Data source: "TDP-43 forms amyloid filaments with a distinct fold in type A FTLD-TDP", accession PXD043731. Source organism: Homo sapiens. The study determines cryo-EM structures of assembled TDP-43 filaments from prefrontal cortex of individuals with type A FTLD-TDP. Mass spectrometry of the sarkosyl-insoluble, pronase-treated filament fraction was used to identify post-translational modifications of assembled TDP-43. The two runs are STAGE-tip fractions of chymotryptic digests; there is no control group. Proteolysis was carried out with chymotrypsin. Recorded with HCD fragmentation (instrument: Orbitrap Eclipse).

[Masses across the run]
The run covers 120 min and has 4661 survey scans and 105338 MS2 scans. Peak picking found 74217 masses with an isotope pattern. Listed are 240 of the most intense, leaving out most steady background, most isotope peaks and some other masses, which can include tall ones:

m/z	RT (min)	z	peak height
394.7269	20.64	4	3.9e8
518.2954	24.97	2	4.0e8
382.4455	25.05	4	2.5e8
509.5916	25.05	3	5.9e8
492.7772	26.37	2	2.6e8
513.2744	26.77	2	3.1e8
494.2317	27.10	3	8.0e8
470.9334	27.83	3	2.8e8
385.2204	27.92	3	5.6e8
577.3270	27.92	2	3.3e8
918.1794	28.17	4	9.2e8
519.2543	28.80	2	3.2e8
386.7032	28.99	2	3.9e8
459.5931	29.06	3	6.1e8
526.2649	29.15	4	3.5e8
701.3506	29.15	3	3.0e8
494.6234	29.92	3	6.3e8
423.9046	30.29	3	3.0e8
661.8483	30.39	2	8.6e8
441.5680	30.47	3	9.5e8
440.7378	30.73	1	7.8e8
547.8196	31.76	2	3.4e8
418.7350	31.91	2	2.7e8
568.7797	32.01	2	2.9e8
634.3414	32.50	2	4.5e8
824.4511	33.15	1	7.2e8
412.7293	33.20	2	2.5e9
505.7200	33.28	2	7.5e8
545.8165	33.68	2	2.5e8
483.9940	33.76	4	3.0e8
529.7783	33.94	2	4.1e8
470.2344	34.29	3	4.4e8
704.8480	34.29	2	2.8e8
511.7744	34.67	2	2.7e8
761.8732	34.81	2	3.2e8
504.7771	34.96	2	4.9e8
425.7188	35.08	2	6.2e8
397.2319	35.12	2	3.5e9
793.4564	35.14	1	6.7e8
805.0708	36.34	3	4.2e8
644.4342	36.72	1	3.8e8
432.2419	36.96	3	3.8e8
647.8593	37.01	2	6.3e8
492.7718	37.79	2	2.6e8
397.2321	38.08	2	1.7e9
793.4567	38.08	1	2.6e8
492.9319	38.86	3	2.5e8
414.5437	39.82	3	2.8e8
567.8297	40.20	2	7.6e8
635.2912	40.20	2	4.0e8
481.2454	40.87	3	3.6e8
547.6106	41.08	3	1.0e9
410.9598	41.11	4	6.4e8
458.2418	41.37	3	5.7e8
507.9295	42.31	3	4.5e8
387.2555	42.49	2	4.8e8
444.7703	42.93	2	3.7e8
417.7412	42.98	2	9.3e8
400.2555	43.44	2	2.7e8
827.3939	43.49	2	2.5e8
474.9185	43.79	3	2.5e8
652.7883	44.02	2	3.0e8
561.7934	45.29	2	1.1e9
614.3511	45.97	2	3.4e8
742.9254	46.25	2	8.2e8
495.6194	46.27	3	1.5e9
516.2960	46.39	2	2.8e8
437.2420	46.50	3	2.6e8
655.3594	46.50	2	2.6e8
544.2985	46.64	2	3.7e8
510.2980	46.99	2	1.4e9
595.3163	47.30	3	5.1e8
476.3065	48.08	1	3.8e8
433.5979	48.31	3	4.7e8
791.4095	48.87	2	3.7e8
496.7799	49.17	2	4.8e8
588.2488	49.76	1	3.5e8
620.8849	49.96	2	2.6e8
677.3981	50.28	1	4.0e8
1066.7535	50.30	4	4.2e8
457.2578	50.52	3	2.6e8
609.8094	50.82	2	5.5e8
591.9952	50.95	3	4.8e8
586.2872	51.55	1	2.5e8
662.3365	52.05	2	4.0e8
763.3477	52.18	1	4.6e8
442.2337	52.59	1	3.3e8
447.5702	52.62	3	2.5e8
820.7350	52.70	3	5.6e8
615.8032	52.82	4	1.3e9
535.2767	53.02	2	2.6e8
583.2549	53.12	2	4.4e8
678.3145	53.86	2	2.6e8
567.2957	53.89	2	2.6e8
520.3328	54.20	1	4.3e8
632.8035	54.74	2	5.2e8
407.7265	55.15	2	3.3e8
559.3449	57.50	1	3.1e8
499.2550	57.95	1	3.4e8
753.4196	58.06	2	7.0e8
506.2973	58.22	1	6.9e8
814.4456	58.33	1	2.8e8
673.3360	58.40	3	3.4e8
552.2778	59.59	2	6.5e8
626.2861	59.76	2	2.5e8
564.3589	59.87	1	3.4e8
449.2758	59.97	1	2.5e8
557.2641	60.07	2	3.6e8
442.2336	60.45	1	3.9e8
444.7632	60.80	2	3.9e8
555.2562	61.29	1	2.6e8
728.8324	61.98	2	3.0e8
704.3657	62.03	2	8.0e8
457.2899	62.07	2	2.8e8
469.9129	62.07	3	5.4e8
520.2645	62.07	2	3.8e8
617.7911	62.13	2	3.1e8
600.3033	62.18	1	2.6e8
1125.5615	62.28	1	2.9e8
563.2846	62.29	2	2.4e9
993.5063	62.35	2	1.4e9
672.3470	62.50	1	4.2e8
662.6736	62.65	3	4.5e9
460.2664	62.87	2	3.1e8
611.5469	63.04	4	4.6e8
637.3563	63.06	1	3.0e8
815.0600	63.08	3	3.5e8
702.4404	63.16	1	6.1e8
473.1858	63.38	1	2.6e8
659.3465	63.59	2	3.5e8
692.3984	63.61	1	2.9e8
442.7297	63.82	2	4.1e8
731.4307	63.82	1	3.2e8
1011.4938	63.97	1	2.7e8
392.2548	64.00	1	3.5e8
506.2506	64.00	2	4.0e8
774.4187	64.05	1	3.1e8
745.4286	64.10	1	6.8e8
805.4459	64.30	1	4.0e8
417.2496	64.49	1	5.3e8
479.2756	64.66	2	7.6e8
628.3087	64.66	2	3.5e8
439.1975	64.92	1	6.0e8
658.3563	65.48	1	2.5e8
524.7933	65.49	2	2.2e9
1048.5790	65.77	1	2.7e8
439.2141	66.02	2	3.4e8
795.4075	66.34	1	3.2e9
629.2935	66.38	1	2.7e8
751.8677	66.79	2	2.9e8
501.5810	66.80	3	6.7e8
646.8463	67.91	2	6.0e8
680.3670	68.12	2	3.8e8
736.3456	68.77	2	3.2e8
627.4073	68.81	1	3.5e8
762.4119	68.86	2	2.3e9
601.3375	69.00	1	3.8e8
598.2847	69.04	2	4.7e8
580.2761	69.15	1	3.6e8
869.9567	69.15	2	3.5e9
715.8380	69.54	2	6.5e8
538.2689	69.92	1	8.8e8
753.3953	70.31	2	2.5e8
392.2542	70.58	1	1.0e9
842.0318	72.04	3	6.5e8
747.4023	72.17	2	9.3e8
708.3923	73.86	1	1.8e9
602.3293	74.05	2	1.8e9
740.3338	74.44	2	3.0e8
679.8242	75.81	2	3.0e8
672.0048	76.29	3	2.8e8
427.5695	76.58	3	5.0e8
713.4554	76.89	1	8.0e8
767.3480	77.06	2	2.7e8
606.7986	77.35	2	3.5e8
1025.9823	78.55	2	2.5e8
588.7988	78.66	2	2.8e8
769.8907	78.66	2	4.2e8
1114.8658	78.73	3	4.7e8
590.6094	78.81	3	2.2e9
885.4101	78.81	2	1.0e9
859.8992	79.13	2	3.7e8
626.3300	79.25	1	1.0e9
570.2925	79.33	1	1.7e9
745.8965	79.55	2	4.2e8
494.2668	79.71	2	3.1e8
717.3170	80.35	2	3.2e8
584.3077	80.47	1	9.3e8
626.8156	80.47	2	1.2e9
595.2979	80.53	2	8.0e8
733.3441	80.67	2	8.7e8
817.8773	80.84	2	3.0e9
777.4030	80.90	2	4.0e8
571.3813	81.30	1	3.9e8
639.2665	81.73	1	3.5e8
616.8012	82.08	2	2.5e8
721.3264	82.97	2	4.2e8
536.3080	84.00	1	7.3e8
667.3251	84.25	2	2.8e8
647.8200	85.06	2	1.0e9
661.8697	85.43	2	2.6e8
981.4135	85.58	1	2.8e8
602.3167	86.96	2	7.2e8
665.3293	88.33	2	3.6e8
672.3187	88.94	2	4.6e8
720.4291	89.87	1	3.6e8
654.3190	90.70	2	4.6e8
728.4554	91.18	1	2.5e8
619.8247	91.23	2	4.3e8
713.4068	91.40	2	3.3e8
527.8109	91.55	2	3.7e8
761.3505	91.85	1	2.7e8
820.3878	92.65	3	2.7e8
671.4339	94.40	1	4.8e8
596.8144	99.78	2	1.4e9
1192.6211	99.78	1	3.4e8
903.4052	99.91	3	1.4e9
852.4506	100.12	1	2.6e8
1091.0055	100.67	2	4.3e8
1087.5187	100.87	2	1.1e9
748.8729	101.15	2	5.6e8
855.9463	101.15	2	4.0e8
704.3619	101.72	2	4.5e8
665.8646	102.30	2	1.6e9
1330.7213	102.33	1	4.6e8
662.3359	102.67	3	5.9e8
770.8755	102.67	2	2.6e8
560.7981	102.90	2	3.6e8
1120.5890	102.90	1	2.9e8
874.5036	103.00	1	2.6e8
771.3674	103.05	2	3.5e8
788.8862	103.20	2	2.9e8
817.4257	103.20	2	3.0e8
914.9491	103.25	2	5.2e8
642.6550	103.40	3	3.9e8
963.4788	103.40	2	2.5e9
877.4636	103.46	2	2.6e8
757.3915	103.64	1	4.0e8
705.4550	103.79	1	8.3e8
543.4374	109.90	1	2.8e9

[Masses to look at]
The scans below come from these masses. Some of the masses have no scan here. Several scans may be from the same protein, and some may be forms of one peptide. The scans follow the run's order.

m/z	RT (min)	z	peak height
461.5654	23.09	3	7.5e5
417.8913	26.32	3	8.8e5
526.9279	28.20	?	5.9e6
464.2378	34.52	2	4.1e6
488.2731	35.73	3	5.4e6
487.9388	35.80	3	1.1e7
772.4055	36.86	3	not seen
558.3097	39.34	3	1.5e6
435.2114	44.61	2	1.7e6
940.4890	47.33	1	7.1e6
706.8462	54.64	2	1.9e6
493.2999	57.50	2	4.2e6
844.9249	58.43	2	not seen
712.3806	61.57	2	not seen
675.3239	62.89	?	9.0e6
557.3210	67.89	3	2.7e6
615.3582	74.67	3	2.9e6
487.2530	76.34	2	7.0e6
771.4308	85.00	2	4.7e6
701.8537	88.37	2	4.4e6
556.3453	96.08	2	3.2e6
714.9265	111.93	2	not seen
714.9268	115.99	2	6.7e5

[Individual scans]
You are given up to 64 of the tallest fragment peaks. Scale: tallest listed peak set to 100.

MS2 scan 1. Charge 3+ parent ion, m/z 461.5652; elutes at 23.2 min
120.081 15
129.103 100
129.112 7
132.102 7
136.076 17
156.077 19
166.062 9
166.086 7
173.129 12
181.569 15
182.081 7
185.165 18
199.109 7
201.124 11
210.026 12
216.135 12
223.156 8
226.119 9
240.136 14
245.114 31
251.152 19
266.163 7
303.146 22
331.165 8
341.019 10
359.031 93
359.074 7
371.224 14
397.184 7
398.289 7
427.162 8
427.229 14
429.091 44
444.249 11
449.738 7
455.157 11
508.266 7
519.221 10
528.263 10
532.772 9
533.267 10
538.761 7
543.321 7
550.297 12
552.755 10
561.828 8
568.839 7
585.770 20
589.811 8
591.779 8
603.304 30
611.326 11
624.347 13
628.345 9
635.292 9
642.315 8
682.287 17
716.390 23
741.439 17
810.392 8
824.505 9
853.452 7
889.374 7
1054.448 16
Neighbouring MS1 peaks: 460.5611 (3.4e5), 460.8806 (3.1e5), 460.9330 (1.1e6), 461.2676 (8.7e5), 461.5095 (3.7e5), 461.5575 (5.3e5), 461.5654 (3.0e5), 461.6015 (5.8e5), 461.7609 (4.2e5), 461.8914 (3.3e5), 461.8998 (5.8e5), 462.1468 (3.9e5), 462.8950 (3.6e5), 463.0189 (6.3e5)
Fragment annotation: 182.08 [y1], 603.30 [y5], 716.39 [y6], 853.45 [y7], 427.23 [y7^2], 528.26 [y9^2], 585.77 [y10^2], 642.32 [y11^2], 185.17 [a2], 136.08 [Y immonium]
Likeliest peptide: VIDSDHLGHRAY
Confidence: confident
Not ruled out: none

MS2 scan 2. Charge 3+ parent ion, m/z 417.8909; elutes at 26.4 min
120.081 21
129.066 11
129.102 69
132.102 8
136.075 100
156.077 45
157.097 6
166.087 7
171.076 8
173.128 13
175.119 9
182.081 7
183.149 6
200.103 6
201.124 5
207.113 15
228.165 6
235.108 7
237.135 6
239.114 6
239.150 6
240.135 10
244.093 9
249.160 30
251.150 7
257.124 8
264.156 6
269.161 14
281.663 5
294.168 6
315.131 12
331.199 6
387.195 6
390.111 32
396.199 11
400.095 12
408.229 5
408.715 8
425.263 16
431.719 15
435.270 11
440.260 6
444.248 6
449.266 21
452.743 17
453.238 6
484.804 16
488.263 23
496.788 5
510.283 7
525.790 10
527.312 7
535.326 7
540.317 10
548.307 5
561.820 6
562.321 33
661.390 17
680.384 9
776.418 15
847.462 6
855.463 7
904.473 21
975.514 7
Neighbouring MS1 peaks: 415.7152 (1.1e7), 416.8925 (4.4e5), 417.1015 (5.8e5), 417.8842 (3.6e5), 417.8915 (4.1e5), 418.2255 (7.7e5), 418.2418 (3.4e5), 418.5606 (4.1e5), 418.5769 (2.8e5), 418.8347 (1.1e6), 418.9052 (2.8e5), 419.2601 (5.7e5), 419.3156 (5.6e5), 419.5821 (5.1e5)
Fragment annotation: 132.10 [y1], 269.16 [y2], 425.26 [y3], 562.32 [y4], 281.66 [y4^2], 661.39 [y5], 331.20 [y5^2], 776.42 [y6], 847.46 [y7], 904.47 [y8], 452.74 [y8^2], 975.51 [y9], 488.26 [y9^2], 251.15 [y2-H2O], 249.16 [a2], 200.10 [internal-AGA], 244.09 [internal-GAD], 315.13 [internal-AGAD], 136.08 [Y immonium]
Likeliest peptide: LYAGADVHRHL
Confidence: confident
Not ruled out: none

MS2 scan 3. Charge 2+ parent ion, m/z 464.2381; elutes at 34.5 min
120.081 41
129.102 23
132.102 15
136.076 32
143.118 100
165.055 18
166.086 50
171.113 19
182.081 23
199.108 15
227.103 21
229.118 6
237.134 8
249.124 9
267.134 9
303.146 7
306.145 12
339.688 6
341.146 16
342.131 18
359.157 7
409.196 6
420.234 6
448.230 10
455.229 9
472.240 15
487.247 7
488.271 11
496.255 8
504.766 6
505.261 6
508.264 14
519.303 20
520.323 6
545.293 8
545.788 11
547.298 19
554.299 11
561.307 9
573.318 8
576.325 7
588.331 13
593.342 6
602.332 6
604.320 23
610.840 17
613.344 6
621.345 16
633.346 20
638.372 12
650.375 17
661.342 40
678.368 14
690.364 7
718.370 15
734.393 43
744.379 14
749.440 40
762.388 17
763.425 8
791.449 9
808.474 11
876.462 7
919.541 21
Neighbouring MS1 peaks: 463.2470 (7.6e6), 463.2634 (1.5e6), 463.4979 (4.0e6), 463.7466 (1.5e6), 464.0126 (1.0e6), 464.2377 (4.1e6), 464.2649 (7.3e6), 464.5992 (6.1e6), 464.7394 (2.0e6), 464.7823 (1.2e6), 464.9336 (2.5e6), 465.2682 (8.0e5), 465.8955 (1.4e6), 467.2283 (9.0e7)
Fragment annotation: 166.09 [y1], 267.13 [y2], 448.23 [b4], 547.30 [b5], 604.32 [b6], 661.34 [b7], 762.39 [b8], 249.12 [y2-H2O], 306.15 [y3-H2O], 303.15 [b2-NH3], 744.38 [b8-H2O], 420.23 [a4], 519.30 [a5], 576.33 [a6], 633.35 [a7], 734.39 [a8], 455.23 [precursor-H2O^2], 120.08 [F immonium], 136.08 [Y immonium]
Likeliest peptide: YRGAVGGTF
Confidence: confident
Not ruled out: none

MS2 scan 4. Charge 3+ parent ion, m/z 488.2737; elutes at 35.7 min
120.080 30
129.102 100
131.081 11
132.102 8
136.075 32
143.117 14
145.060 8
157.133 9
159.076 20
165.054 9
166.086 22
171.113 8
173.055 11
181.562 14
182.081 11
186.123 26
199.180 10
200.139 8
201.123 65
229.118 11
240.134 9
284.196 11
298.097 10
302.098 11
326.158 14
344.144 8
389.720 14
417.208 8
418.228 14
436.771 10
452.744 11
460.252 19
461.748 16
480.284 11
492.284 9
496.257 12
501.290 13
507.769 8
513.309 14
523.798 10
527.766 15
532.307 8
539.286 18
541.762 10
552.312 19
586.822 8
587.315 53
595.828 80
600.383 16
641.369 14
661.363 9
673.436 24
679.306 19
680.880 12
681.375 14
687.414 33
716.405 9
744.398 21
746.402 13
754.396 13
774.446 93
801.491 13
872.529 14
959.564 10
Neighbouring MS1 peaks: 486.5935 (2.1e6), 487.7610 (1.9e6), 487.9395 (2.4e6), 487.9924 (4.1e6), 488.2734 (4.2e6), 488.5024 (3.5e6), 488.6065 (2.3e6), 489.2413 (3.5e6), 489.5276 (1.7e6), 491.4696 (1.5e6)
Fragment annotation: 132.10 [y1], 600.38 [y5], 687.41 [y6], 774.45 [y7], 959.56 [y9], 480.28 [y9^2], 523.80 [y10^2], 552.31 [y11^2], 595.83 [y12^2], 680.88 [y14^2], 159.08 [b2], 586.82 [y12-H2O^2], 587.32 [y12-NH3^2], 131.08 [a2], 681.38 [y14^2 iso1]
Likeliest peptide: TGISGSGKSSIAQRL isolated at M+1
Confidence: confident
Not ruled out: none

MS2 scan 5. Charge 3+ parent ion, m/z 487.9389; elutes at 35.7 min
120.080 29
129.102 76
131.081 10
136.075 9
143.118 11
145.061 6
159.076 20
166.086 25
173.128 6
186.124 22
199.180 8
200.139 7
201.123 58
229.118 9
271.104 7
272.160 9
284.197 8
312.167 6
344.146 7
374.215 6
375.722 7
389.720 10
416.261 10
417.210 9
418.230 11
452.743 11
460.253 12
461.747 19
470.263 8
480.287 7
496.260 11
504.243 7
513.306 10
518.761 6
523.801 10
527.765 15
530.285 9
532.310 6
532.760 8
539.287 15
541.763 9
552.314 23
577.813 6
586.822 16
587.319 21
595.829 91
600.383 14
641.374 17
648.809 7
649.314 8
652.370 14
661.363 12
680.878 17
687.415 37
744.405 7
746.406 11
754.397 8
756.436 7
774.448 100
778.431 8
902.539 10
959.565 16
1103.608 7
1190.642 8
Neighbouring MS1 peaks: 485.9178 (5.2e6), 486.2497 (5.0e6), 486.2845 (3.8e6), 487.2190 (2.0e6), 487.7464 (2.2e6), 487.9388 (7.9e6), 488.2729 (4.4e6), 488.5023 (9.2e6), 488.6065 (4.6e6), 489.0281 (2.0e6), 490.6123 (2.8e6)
Fragment annotation: 416.26 [y3], 600.38 [y5], 687.42 [y6], 774.45 [y7], 902.54 [y8], 959.57 [y9], 480.29 [y9^2], 523.80 [y10^2], 1103.61 [y11], 552.31 [y11^2], 1190.64 [y12], 595.83 [y12^2], 652.37 [y13^2], 680.88 [y14^2], 159.08 [b2], 272.16 [b3], 756.44 [y7-H2O], 586.82 [y12-H2O^2], 587.32 [y12-NH3^2], 131.08 [a2], 145.06 [internal-SG], 173.13 [internal-IS-CO], 186.12 [internal-GK], 201.12 [internal-IS]
Likeliest peptide: TGISGSGKSSIAQRL
Confidence: confident
Not ruled out: none

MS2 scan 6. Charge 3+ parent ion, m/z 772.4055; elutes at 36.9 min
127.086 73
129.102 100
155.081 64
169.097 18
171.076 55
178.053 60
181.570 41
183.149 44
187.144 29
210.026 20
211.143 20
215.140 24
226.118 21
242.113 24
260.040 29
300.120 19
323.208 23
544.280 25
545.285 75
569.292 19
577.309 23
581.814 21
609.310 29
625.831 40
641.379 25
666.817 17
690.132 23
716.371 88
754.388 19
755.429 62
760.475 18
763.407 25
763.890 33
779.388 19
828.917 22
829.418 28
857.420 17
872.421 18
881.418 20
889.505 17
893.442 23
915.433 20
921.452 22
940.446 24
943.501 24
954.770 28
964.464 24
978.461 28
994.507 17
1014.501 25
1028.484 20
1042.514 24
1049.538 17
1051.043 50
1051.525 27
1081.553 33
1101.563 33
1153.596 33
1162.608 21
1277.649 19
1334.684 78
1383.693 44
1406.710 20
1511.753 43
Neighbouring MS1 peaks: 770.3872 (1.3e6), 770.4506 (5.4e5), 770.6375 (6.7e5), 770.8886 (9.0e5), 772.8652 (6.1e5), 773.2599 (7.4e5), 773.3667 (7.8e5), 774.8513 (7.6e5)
Fragment annotation: 760.48 [y7], 889.51 [y8], 1049.54 [y9], 1162.61 [y10], 581.81 [y10^2], 1277.65 [y11], 1406.71 [y12], 828.92 [y14^2], 943.50 [y16^2], 1051.04 [y18^2], 1101.56 [y19^2], 215.14 [b2], 1153.60 [b10], 1042.51 [y18-NH3^2], 755.43 [b7-NH3], 187.14 [a2], 829.42 [y14^2 iso1]
Likeliest peptide: LTSQTKLHEDLC(cam)EKRTAATL
Confidence: confident
Not ruled out: none

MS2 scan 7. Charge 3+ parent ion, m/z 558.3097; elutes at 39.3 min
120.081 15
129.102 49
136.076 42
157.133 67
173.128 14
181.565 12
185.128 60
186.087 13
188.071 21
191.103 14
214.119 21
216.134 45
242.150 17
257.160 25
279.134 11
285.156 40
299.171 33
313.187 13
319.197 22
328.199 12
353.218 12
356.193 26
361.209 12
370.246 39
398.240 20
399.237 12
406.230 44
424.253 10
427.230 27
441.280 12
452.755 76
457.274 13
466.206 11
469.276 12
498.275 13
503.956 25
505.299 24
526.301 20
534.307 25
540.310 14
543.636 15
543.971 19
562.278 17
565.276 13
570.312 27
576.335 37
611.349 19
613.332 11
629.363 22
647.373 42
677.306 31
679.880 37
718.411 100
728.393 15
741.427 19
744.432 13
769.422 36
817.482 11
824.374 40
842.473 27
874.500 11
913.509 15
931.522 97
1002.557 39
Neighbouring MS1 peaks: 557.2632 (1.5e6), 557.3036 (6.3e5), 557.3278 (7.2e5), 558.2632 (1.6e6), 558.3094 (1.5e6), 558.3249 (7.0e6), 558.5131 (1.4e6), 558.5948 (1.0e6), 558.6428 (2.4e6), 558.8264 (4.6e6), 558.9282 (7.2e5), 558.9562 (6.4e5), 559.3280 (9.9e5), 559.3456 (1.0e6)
Fragment annotation: 279.13 [y2], 534.31 [y4], 452.76 [y7^2], 769.42 [b7], 570.31 [b10^2], 728.39 [y12-NH3^2], 526.30 [b5-NH3], 173.13 [a2], 741.43 [a7], 136.08 [Y immonium]
Likeliest peptide: TVRVSPEVRDVRPY
Confidence: possible
Not ruled out: none

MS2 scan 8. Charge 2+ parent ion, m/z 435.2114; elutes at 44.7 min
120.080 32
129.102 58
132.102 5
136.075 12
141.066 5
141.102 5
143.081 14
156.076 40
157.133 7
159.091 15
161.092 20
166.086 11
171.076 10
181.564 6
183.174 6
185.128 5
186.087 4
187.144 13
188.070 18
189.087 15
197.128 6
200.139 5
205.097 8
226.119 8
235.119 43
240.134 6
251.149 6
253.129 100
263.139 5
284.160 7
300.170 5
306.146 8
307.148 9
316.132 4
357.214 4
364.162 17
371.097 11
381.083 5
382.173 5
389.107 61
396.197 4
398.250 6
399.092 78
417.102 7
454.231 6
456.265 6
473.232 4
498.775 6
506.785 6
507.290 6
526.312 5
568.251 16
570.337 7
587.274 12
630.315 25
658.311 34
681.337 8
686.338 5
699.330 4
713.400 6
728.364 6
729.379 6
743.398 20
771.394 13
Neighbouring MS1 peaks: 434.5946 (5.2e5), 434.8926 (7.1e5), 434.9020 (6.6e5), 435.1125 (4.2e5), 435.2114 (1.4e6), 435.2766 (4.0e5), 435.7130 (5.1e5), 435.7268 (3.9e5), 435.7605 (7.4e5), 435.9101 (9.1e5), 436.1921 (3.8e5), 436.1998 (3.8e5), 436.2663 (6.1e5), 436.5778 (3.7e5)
Fragment annotation: 156.08 [y1], 253.13 [y2], 382.17 [y3], 568.25 [y4], 681.34 [y5], 189.09 [b2], 235.12 [y2-H2O], 364.16 [y3-H2O], 171.08 [b2-H2O], 284.16 [b3-H2O], 161.09 [a2], 159.09 [W immonium]
Likeliest peptide: STLWEPH
Confidence: confident
Not ruled out: none

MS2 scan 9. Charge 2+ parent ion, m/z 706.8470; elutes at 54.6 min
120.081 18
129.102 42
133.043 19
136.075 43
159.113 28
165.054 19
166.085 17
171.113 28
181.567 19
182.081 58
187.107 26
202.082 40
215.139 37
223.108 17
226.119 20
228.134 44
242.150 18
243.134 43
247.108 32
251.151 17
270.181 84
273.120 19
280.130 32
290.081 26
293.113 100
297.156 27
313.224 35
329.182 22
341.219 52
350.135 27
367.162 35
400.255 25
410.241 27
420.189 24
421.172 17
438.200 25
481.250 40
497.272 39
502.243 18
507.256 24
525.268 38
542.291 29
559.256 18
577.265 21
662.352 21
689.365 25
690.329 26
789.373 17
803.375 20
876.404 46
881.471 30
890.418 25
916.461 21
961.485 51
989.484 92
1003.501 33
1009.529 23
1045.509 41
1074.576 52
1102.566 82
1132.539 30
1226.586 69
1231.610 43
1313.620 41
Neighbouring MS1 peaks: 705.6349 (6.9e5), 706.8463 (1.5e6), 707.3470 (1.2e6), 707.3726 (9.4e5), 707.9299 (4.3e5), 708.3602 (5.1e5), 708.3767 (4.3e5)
Fragment annotation: 182.08 [y1], 881.47 [y7], 1009.53 [y8], 1226.59 [y10], 1313.62 [y11], 187.11 [b2], 789.37 [b7], 876.40 [b8], 989.48 [b9], 1102.57 [b10], 1231.61 [b11], 293.11 [y2-H2O], 226.12 [b3-H2O], 159.11 [a2], 961.49 [a9], 1074.58 [a10], 133.04 [C(cam) immonium], 136.08 [Y immonium]
Likeliest peptide: VSGC(cam)QTRSILEY
Confidence: confident
Not ruled out: none

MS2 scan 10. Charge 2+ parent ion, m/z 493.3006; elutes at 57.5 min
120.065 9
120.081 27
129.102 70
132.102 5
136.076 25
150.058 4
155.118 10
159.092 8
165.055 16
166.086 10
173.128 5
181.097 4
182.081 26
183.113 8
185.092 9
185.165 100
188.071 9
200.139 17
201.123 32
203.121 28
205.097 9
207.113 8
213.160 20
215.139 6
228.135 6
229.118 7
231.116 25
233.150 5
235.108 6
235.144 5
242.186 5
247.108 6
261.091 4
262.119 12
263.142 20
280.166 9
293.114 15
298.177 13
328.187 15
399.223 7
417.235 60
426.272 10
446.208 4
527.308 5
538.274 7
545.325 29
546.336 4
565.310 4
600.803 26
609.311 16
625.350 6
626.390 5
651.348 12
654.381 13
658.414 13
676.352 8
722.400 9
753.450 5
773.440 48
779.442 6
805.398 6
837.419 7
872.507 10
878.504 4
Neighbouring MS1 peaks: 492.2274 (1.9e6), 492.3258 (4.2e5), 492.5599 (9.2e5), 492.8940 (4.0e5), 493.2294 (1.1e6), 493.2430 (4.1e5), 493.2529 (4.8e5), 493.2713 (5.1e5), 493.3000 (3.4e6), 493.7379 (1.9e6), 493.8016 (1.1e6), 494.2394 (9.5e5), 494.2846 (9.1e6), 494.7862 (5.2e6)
Fragment annotation: 120.07 [y1], 233.15 [y2], 417.24 [y4], 545.33 [y5], 658.41 [y6], 773.44 [y7], 872.51 [y8], 213.16 [b2], 328.19 [b3], 753.45 [b7], 215.14 [y2-H2O], 399.22 [y4-H2O], 185.17 [a2], 280.17 [internal-PSL-H2O], 298.18 [internal-PSL], 426.27 [internal-IKPS]
Likeliest peptide: LVDIKPSLT
Confidence: confident
Not ruled out: none

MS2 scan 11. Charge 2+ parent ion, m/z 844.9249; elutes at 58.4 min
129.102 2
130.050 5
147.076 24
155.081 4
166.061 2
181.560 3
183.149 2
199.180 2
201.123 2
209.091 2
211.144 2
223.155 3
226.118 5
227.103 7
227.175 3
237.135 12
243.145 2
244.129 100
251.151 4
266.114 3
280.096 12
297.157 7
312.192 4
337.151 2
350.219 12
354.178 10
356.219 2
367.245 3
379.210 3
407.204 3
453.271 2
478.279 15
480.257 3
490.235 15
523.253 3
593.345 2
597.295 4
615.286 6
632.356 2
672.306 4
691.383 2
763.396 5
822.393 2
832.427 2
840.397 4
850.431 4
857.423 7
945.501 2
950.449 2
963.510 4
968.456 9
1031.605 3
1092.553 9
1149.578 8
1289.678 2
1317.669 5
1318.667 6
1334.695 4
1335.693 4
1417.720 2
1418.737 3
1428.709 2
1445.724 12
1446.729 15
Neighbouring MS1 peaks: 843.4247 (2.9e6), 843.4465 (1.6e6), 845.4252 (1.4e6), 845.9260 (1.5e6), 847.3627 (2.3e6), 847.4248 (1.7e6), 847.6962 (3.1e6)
Fragment annotation: 147.08 [y1], 244.13 [y2], 597.30 [y6], 237.14 [b2], 350.22 [b3], 478.28 [b4], 632.36 [b6], 763.40 [b7], 850.43 [b8], 963.51 [b9], 1092.55 [b10], 1149.58 [b11], 1317.67 [b13], 1445.72 [b14], 130.05 [y1-NH3], 226.12 [y2-H2O], 227.10 [y2-NH3], 354.18 [y3-H2O], 523.25 [y5-NH3], 822.39 [y8-NH3], 832.43 [b8-H2O], 945.50 [b9-H2O], 1428.71 [b14-NH3], 1289.68 [a13], 1417.72 [a14], 155.08 [internal-PG], 201.12 [internal-SL], 223.16 [internal-HL-CO], 251.15 [internal-HL], 297.16 [internal-PAQ], 379.21 [internal-HLQ], 615.29 [internal-PGMSLE], 1318.67 [b13 iso1], 1446.73 [b14 iso1]
Likeliest peptide: VHLQPGMSLEGPAQPQ
Confidence: confident
Not ruled out: none

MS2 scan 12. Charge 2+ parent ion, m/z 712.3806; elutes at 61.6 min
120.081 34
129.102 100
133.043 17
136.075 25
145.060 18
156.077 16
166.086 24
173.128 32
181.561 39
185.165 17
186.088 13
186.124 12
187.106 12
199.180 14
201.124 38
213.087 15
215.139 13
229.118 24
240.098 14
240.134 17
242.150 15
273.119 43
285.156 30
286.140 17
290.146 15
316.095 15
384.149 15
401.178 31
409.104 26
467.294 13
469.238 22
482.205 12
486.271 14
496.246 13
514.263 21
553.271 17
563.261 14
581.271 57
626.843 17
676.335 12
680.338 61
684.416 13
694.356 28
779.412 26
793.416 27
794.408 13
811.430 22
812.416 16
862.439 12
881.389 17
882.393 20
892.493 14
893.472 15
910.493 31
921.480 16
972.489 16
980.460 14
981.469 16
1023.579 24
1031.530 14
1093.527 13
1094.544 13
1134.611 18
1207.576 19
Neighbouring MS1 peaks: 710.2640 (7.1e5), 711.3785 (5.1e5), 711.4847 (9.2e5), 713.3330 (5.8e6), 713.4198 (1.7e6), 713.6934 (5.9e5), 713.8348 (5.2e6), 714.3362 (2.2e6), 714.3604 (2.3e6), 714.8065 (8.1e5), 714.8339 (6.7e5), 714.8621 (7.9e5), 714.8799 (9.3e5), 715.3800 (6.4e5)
Fragment annotation: 467.29 [y4], 811.43 [y7], 910.49 [y8], 1023.58 [y9], 145.06 [b2], 273.12 [b3], 401.18 [b4], 514.26 [b5], 793.42 [y7-H2O], 794.41 [y7-NH3], 892.49 [y8-H2O], 893.47 [y8-NH3], 1134.61 [y10-NH3], 384.15 [b4-NH3], 496.25 [b5-H2O]
Likeliest peptide: SGQQLVEQSHVVL
Confidence: confident
Not ruled out: none

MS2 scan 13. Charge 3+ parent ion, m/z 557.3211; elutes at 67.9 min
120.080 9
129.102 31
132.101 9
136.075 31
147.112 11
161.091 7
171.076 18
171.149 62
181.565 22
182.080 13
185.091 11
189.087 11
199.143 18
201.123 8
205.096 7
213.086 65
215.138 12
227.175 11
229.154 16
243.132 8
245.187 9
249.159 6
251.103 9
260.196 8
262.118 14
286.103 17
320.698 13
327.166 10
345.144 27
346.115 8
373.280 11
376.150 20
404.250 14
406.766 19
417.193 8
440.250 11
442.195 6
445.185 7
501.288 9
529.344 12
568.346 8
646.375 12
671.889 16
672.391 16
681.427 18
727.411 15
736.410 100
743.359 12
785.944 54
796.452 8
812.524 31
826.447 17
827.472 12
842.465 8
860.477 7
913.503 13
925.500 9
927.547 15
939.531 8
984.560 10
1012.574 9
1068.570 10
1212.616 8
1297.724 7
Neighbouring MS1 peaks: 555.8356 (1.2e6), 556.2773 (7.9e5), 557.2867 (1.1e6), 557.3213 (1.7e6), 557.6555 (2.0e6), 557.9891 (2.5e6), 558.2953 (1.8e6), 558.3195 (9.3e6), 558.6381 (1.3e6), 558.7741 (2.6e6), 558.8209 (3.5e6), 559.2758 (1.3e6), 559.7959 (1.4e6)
Fragment annotation: 147.11 [y1], 260.20 [y2], 404.25 [y4], 646.38 [y6], 860.48 [y8], 671.89 [y12^2], 736.41 [y13^2], 785.94 [y14^2], 199.14 [b2], 129.10 [y1-H2O], 842.47 [y8-H2O], 727.41 [y13-H2O^2], 171.15 [a2], 672.39 [y12^2 iso1]
Likeliest peptide: VVEQVRVVDLEGSLK
Confidence: confident
Not ruled out: none

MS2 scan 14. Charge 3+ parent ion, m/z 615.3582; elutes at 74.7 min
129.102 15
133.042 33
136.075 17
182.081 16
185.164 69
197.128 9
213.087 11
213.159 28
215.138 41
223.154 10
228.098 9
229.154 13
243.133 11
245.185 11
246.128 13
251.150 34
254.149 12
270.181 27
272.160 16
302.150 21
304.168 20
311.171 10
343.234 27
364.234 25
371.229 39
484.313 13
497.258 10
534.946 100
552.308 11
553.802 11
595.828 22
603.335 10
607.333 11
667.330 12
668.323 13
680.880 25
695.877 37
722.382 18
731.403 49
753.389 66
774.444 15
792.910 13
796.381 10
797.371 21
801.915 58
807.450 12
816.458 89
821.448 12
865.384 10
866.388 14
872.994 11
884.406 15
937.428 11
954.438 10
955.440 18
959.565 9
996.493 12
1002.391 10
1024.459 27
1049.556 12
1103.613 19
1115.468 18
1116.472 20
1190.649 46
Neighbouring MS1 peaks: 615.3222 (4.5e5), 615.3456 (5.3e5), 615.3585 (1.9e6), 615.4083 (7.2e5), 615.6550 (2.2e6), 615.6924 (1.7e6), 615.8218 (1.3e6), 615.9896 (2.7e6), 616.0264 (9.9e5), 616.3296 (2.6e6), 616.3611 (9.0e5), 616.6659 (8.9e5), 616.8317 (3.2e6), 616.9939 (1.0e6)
Compared with scan 5, this peptide measures about 382.26 Da heavier. Shared peaks include that scan's y7, y9, y11, y11^2, y12, y12^2 and y14^2.
Fragment annotation: 774.44 [y7], 959.57 [y9], 1103.61 [y11], 552.31 [y11^2], 1190.65 [y12], 595.83 [y12^2], 680.88 [y14^2], 731.40 [y15^2], 816.46 [y17^2], 872.99 [y18^2], 213.16 [b2], 270.18 [b3], 484.31 [b5], 807.45 [y17-H2O^2], 185.16 [a2], 254.15 [internal-GLT-H2O], 272.16 [internal-GLT]
Likeliest peptide: VIGLTGISGSGKSSIAQRL
Confidence: confident
Not ruled out: none

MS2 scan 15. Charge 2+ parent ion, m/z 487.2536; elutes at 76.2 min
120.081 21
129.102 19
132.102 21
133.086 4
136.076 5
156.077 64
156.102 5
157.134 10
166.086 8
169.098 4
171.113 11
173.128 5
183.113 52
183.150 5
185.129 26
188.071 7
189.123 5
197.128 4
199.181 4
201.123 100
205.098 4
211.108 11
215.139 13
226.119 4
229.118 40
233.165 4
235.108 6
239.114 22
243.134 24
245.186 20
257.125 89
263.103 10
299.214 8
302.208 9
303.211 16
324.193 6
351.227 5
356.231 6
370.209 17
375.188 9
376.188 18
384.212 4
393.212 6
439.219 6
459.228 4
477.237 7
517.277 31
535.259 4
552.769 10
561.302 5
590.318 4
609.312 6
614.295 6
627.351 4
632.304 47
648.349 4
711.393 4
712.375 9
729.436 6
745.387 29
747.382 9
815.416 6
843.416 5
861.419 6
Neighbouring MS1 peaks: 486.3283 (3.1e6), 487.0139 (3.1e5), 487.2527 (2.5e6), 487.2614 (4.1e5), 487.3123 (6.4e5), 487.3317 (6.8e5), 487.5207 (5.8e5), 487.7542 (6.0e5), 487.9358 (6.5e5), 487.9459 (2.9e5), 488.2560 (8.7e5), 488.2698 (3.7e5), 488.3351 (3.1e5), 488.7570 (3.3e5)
Fragment annotation: 156.08 [y1], 257.13 [y2], 370.21 [y3], 517.28 [y4], 632.30 [y5], 745.39 [y6], 229.12 [b2], 239.11 [y2-H2O], 614.30 [y5-H2O], 211.11 [b2-H2O], 324.19 [b3-H2O], 439.22 [b4-H2O], 201.12 [a2], 197.13 [internal-IT-H2O], 215.14 [internal-IT], 235.11 [internal-DF-CO], 263.10 [internal-DF], 376.19 [internal-LDF], 477.24 [internal-DFIT], 120.08 [F immonium]
Likeliest peptide: EVLDFITH
Confidence: confident
Not ruled out: none

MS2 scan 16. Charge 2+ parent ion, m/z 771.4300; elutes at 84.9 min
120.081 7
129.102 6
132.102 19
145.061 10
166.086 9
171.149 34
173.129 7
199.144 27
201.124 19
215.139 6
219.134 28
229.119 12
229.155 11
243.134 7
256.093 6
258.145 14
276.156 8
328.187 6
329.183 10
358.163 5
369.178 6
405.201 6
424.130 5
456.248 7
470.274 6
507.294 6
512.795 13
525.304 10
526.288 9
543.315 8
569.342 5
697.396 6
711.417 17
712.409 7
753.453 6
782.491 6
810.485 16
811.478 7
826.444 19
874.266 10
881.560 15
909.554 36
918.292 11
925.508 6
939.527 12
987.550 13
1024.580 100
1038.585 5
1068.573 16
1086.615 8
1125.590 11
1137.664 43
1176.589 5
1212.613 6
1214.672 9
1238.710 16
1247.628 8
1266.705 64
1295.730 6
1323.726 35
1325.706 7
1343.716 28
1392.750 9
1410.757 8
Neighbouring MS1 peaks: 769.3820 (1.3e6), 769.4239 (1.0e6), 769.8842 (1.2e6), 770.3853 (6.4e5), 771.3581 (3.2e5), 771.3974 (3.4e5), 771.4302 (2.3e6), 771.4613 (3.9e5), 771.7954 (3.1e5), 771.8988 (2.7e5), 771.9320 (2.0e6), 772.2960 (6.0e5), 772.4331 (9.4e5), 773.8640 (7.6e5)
Against scan 13, the neutral mass is about 128.10 Da lighter. Shared peaks include scan 13's b2. Shifted by that mass: scan 13's y2 to 132.10 (y1 here), y4 to 276.16 (y3 here).
Fragment annotation: 132.10 [y1], 219.13 [y2], 276.16 [y3], 405.20 [y4], 987.55 [y9], 1086.62 [y10], 1214.67 [y11], 1343.72 [y12], 199.14 [b2], 328.19 [b3], 456.25 [b4], 711.42 [b6], 810.49 [b7], 909.55 [b8], 1024.58 [b9], 512.80 [b9^2], 1137.66 [b10], 569.34 [b10^2], 1266.71 [b11], 1323.73 [b12], 1410.76 [b13], 201.12 [y2-H2O], 258.15 [y3-H2O], 1325.71 [y12-H2O], 1392.75 [b13-H2O], 171.15 [a2], 782.49 [a7], 881.56 [a8], 1238.71 [a11], 1295.73 [a12], 145.06 [internal-GS], 215.14 [internal-LE-CO], 229.12 [internal-VE], 243.13 [internal-LE], 358.16 [internal-DLE], 470.27 [internal-RVVD]
Likeliest peptide: VVEQVRVVDLEGSL
Confidence: confident
Not ruled out: none

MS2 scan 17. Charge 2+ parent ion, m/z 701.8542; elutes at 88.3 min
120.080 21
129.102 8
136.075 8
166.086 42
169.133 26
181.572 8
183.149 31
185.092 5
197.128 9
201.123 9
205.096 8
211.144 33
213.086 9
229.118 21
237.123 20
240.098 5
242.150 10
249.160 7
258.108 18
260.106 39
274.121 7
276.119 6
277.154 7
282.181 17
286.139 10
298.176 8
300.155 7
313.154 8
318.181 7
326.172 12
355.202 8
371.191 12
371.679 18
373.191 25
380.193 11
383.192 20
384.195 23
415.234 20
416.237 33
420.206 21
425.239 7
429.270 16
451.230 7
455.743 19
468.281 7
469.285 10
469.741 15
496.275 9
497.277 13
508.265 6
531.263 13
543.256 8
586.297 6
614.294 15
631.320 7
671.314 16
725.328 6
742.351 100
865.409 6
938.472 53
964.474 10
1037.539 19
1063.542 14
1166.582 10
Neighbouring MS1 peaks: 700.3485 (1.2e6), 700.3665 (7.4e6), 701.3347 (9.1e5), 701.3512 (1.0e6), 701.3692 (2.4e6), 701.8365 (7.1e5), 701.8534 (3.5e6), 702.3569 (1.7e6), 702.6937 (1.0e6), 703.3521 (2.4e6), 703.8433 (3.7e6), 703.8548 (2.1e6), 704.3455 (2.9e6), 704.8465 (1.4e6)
Fragment annotation: 166.09 [y1], 237.12 [y2], 380.19 [b5], 451.23 [b6], 614.29 [b7], 742.35 [b8], 938.47 [b10], 1037.54 [b11], 1166.58 [b12], 725.33 [b8-NH3], 586.30 [a7], 300.16 [internal-VEA], 425.24 [internal-PVVE], 496.28 [internal-PVVEA], 543.26 [internal-PGGPAY], 120.08 [F immonium], 136.08 [Y immonium]
Likeliest peptide: APGGPAYQPVVEAF
Confidence: confident
Not ruled out: none

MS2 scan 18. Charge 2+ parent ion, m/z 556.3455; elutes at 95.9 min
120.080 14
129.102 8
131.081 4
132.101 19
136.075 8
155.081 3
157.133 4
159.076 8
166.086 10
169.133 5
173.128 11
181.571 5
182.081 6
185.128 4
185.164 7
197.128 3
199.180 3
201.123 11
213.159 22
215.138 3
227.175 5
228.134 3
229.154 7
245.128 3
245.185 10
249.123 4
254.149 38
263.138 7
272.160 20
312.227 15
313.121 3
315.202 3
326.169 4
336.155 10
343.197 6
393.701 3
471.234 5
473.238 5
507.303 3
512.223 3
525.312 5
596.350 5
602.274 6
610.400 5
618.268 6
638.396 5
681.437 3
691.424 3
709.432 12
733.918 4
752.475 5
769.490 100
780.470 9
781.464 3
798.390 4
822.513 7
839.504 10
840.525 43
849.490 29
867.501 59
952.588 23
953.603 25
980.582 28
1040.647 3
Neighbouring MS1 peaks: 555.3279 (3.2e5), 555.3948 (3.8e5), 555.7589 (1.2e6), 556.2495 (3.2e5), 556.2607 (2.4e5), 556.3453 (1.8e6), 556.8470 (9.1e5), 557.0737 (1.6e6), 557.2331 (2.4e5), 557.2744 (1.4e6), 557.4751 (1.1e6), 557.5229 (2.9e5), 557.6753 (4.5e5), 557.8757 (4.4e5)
Fragment annotation: 132.10 [y1], 245.19 [y2], 769.49 [y7], 840.53 [y8], 953.60 [y9], 1040.65 [y10], 159.08 [b2], 272.16 [b3], 343.20 [b4], 596.35 [b6], 709.43 [b7], 780.47 [b8], 867.50 [b9], 980.58 [b10], 227.18 [y2-H2O], 822.51 [y8-H2O], 254.15 [b3-H2O], 691.42 [b7-H2O], 849.49 [b9-H2O], 131.08 [a2], 315.20 [a4], 681.44 [a7], 752.48 [a8], 839.50 [a9], 952.59 [a10], 157.13 [internal-LA-CO], 173.13 [internal-SL-CO], 185.13 [internal-LA], 201.12 [internal-SL], 525.31 [internal-PRLAS], 638.40 [internal-PRLASI]
Likeliest peptide: ASLAPRLASIL
Confidence: confident
Not ruled out: none

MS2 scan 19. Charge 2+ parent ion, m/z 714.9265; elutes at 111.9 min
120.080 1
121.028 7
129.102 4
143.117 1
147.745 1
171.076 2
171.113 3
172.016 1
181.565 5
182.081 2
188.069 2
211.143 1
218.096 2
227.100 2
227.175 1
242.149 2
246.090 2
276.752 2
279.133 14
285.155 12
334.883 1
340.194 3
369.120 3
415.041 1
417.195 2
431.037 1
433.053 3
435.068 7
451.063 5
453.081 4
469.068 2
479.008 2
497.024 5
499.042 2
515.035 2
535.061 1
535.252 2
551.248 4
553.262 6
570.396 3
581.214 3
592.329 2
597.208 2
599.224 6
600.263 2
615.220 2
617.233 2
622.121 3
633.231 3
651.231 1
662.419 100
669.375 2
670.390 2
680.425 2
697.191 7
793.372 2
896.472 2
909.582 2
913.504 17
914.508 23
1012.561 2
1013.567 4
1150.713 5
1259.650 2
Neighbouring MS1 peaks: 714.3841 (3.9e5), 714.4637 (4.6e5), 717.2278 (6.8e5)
Fragment annotation: 182.08 [y1], 279.13 [y2], 570.40 [b5], 909.58 [b8], 1150.71 [b10]
Likeliest peptide: KSKLLPELLQPY
Confidence: probable
Not ruled out: none

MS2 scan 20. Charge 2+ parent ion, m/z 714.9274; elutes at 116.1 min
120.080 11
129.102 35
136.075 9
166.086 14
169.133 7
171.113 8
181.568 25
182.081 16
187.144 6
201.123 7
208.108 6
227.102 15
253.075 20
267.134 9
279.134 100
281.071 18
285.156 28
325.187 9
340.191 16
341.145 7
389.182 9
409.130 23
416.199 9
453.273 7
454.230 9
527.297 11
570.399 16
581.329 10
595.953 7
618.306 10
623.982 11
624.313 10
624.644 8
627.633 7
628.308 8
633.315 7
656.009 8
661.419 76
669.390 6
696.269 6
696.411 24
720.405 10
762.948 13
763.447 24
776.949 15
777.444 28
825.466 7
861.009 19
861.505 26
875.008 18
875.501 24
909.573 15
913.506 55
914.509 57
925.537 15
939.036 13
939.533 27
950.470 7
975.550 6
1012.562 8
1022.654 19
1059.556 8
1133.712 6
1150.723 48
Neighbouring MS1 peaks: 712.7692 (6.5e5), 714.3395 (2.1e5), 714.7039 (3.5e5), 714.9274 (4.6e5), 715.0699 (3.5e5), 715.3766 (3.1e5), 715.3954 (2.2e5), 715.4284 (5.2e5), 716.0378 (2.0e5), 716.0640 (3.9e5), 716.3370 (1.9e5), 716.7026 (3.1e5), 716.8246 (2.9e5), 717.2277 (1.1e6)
The same precursor as scan 19, but 4 min later. Recurring here: that scan's b5, b8, b10, y1 and y2.
Fragment annotation: 182.08 [y1], 279.13 [y2], 570.40 [b5], 909.57 [b8], 1022.65 [b9], 1150.72 [b10], 389.18 [y3-H2O], 453.27 [internal-LLPE], 581.33 [internal-PELLQ], 136.08 [Y immonium]
Likeliest peptide: KSKLLPELLQPY
Confidence: probable
Not ruled out: none

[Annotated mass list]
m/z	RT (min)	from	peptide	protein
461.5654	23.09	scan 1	VIDSDHLGHRAY	COASY
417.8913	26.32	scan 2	LYAGADVHRHL	COASY
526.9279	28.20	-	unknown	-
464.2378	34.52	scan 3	YRGAVGGTF	COASY
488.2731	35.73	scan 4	TGISGSGKSSIAQRL isolated at M+1	COASY
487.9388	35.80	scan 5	TGISGSGKSSIAQRL	COASY
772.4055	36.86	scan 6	LTSQTKLHEDLC(cam)EKRTAATL	LRRC47
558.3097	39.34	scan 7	TVRVSPEVRDVRPY (uncertain)	LRRC47, if the peptide is right
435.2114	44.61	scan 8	STLWEPH	COASY
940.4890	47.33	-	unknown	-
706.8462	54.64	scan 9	VSGC(cam)QTRSILEY	LRRC47
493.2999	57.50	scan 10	LVDIKPSLT	COASY
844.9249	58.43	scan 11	VHLQPGMSLEGPAQPQ	COASY
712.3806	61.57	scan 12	SGQQLVEQSHVVL	COASY
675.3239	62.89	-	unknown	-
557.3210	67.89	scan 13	VVEQVRVVDLEGSLK	LRRC47
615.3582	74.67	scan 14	VIGLTGISGSGKSSIAQRL	COASY
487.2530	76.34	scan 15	EVLDFITH	COASY
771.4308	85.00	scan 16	VVEQVRVVDLEGSL	LRRC47
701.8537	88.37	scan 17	APGGPAYQPVVEAF	COASY
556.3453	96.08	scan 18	ASLAPRLASIL	COASY
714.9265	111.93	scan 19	KSKLLPELLQPY	COASY
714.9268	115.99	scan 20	KSKLLPELLQPY	COASY

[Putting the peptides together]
- Scans 1, 2, 3, 4, 5, 8, 10, 11, 12, 14, 15, 17, 18, 19 and 20: 13 peptides of Bifunctional coenzyme A synthase (COASY, Q13057). These scans cover residues 16-26, 39-54, 63-81, 192-200, 233-244, 255-263, 360-378, 385-410 and 520-539 of its 564 residues.
- Scans 6, 9, 13 and 16: 4 peptides of Leucine-rich repeat-containing protein 47 (LRRC47, Q8N1G4). These scans cover residues 246-257, 356-375 and 549-563 of its 583 residues. Scan 7 may belong here too.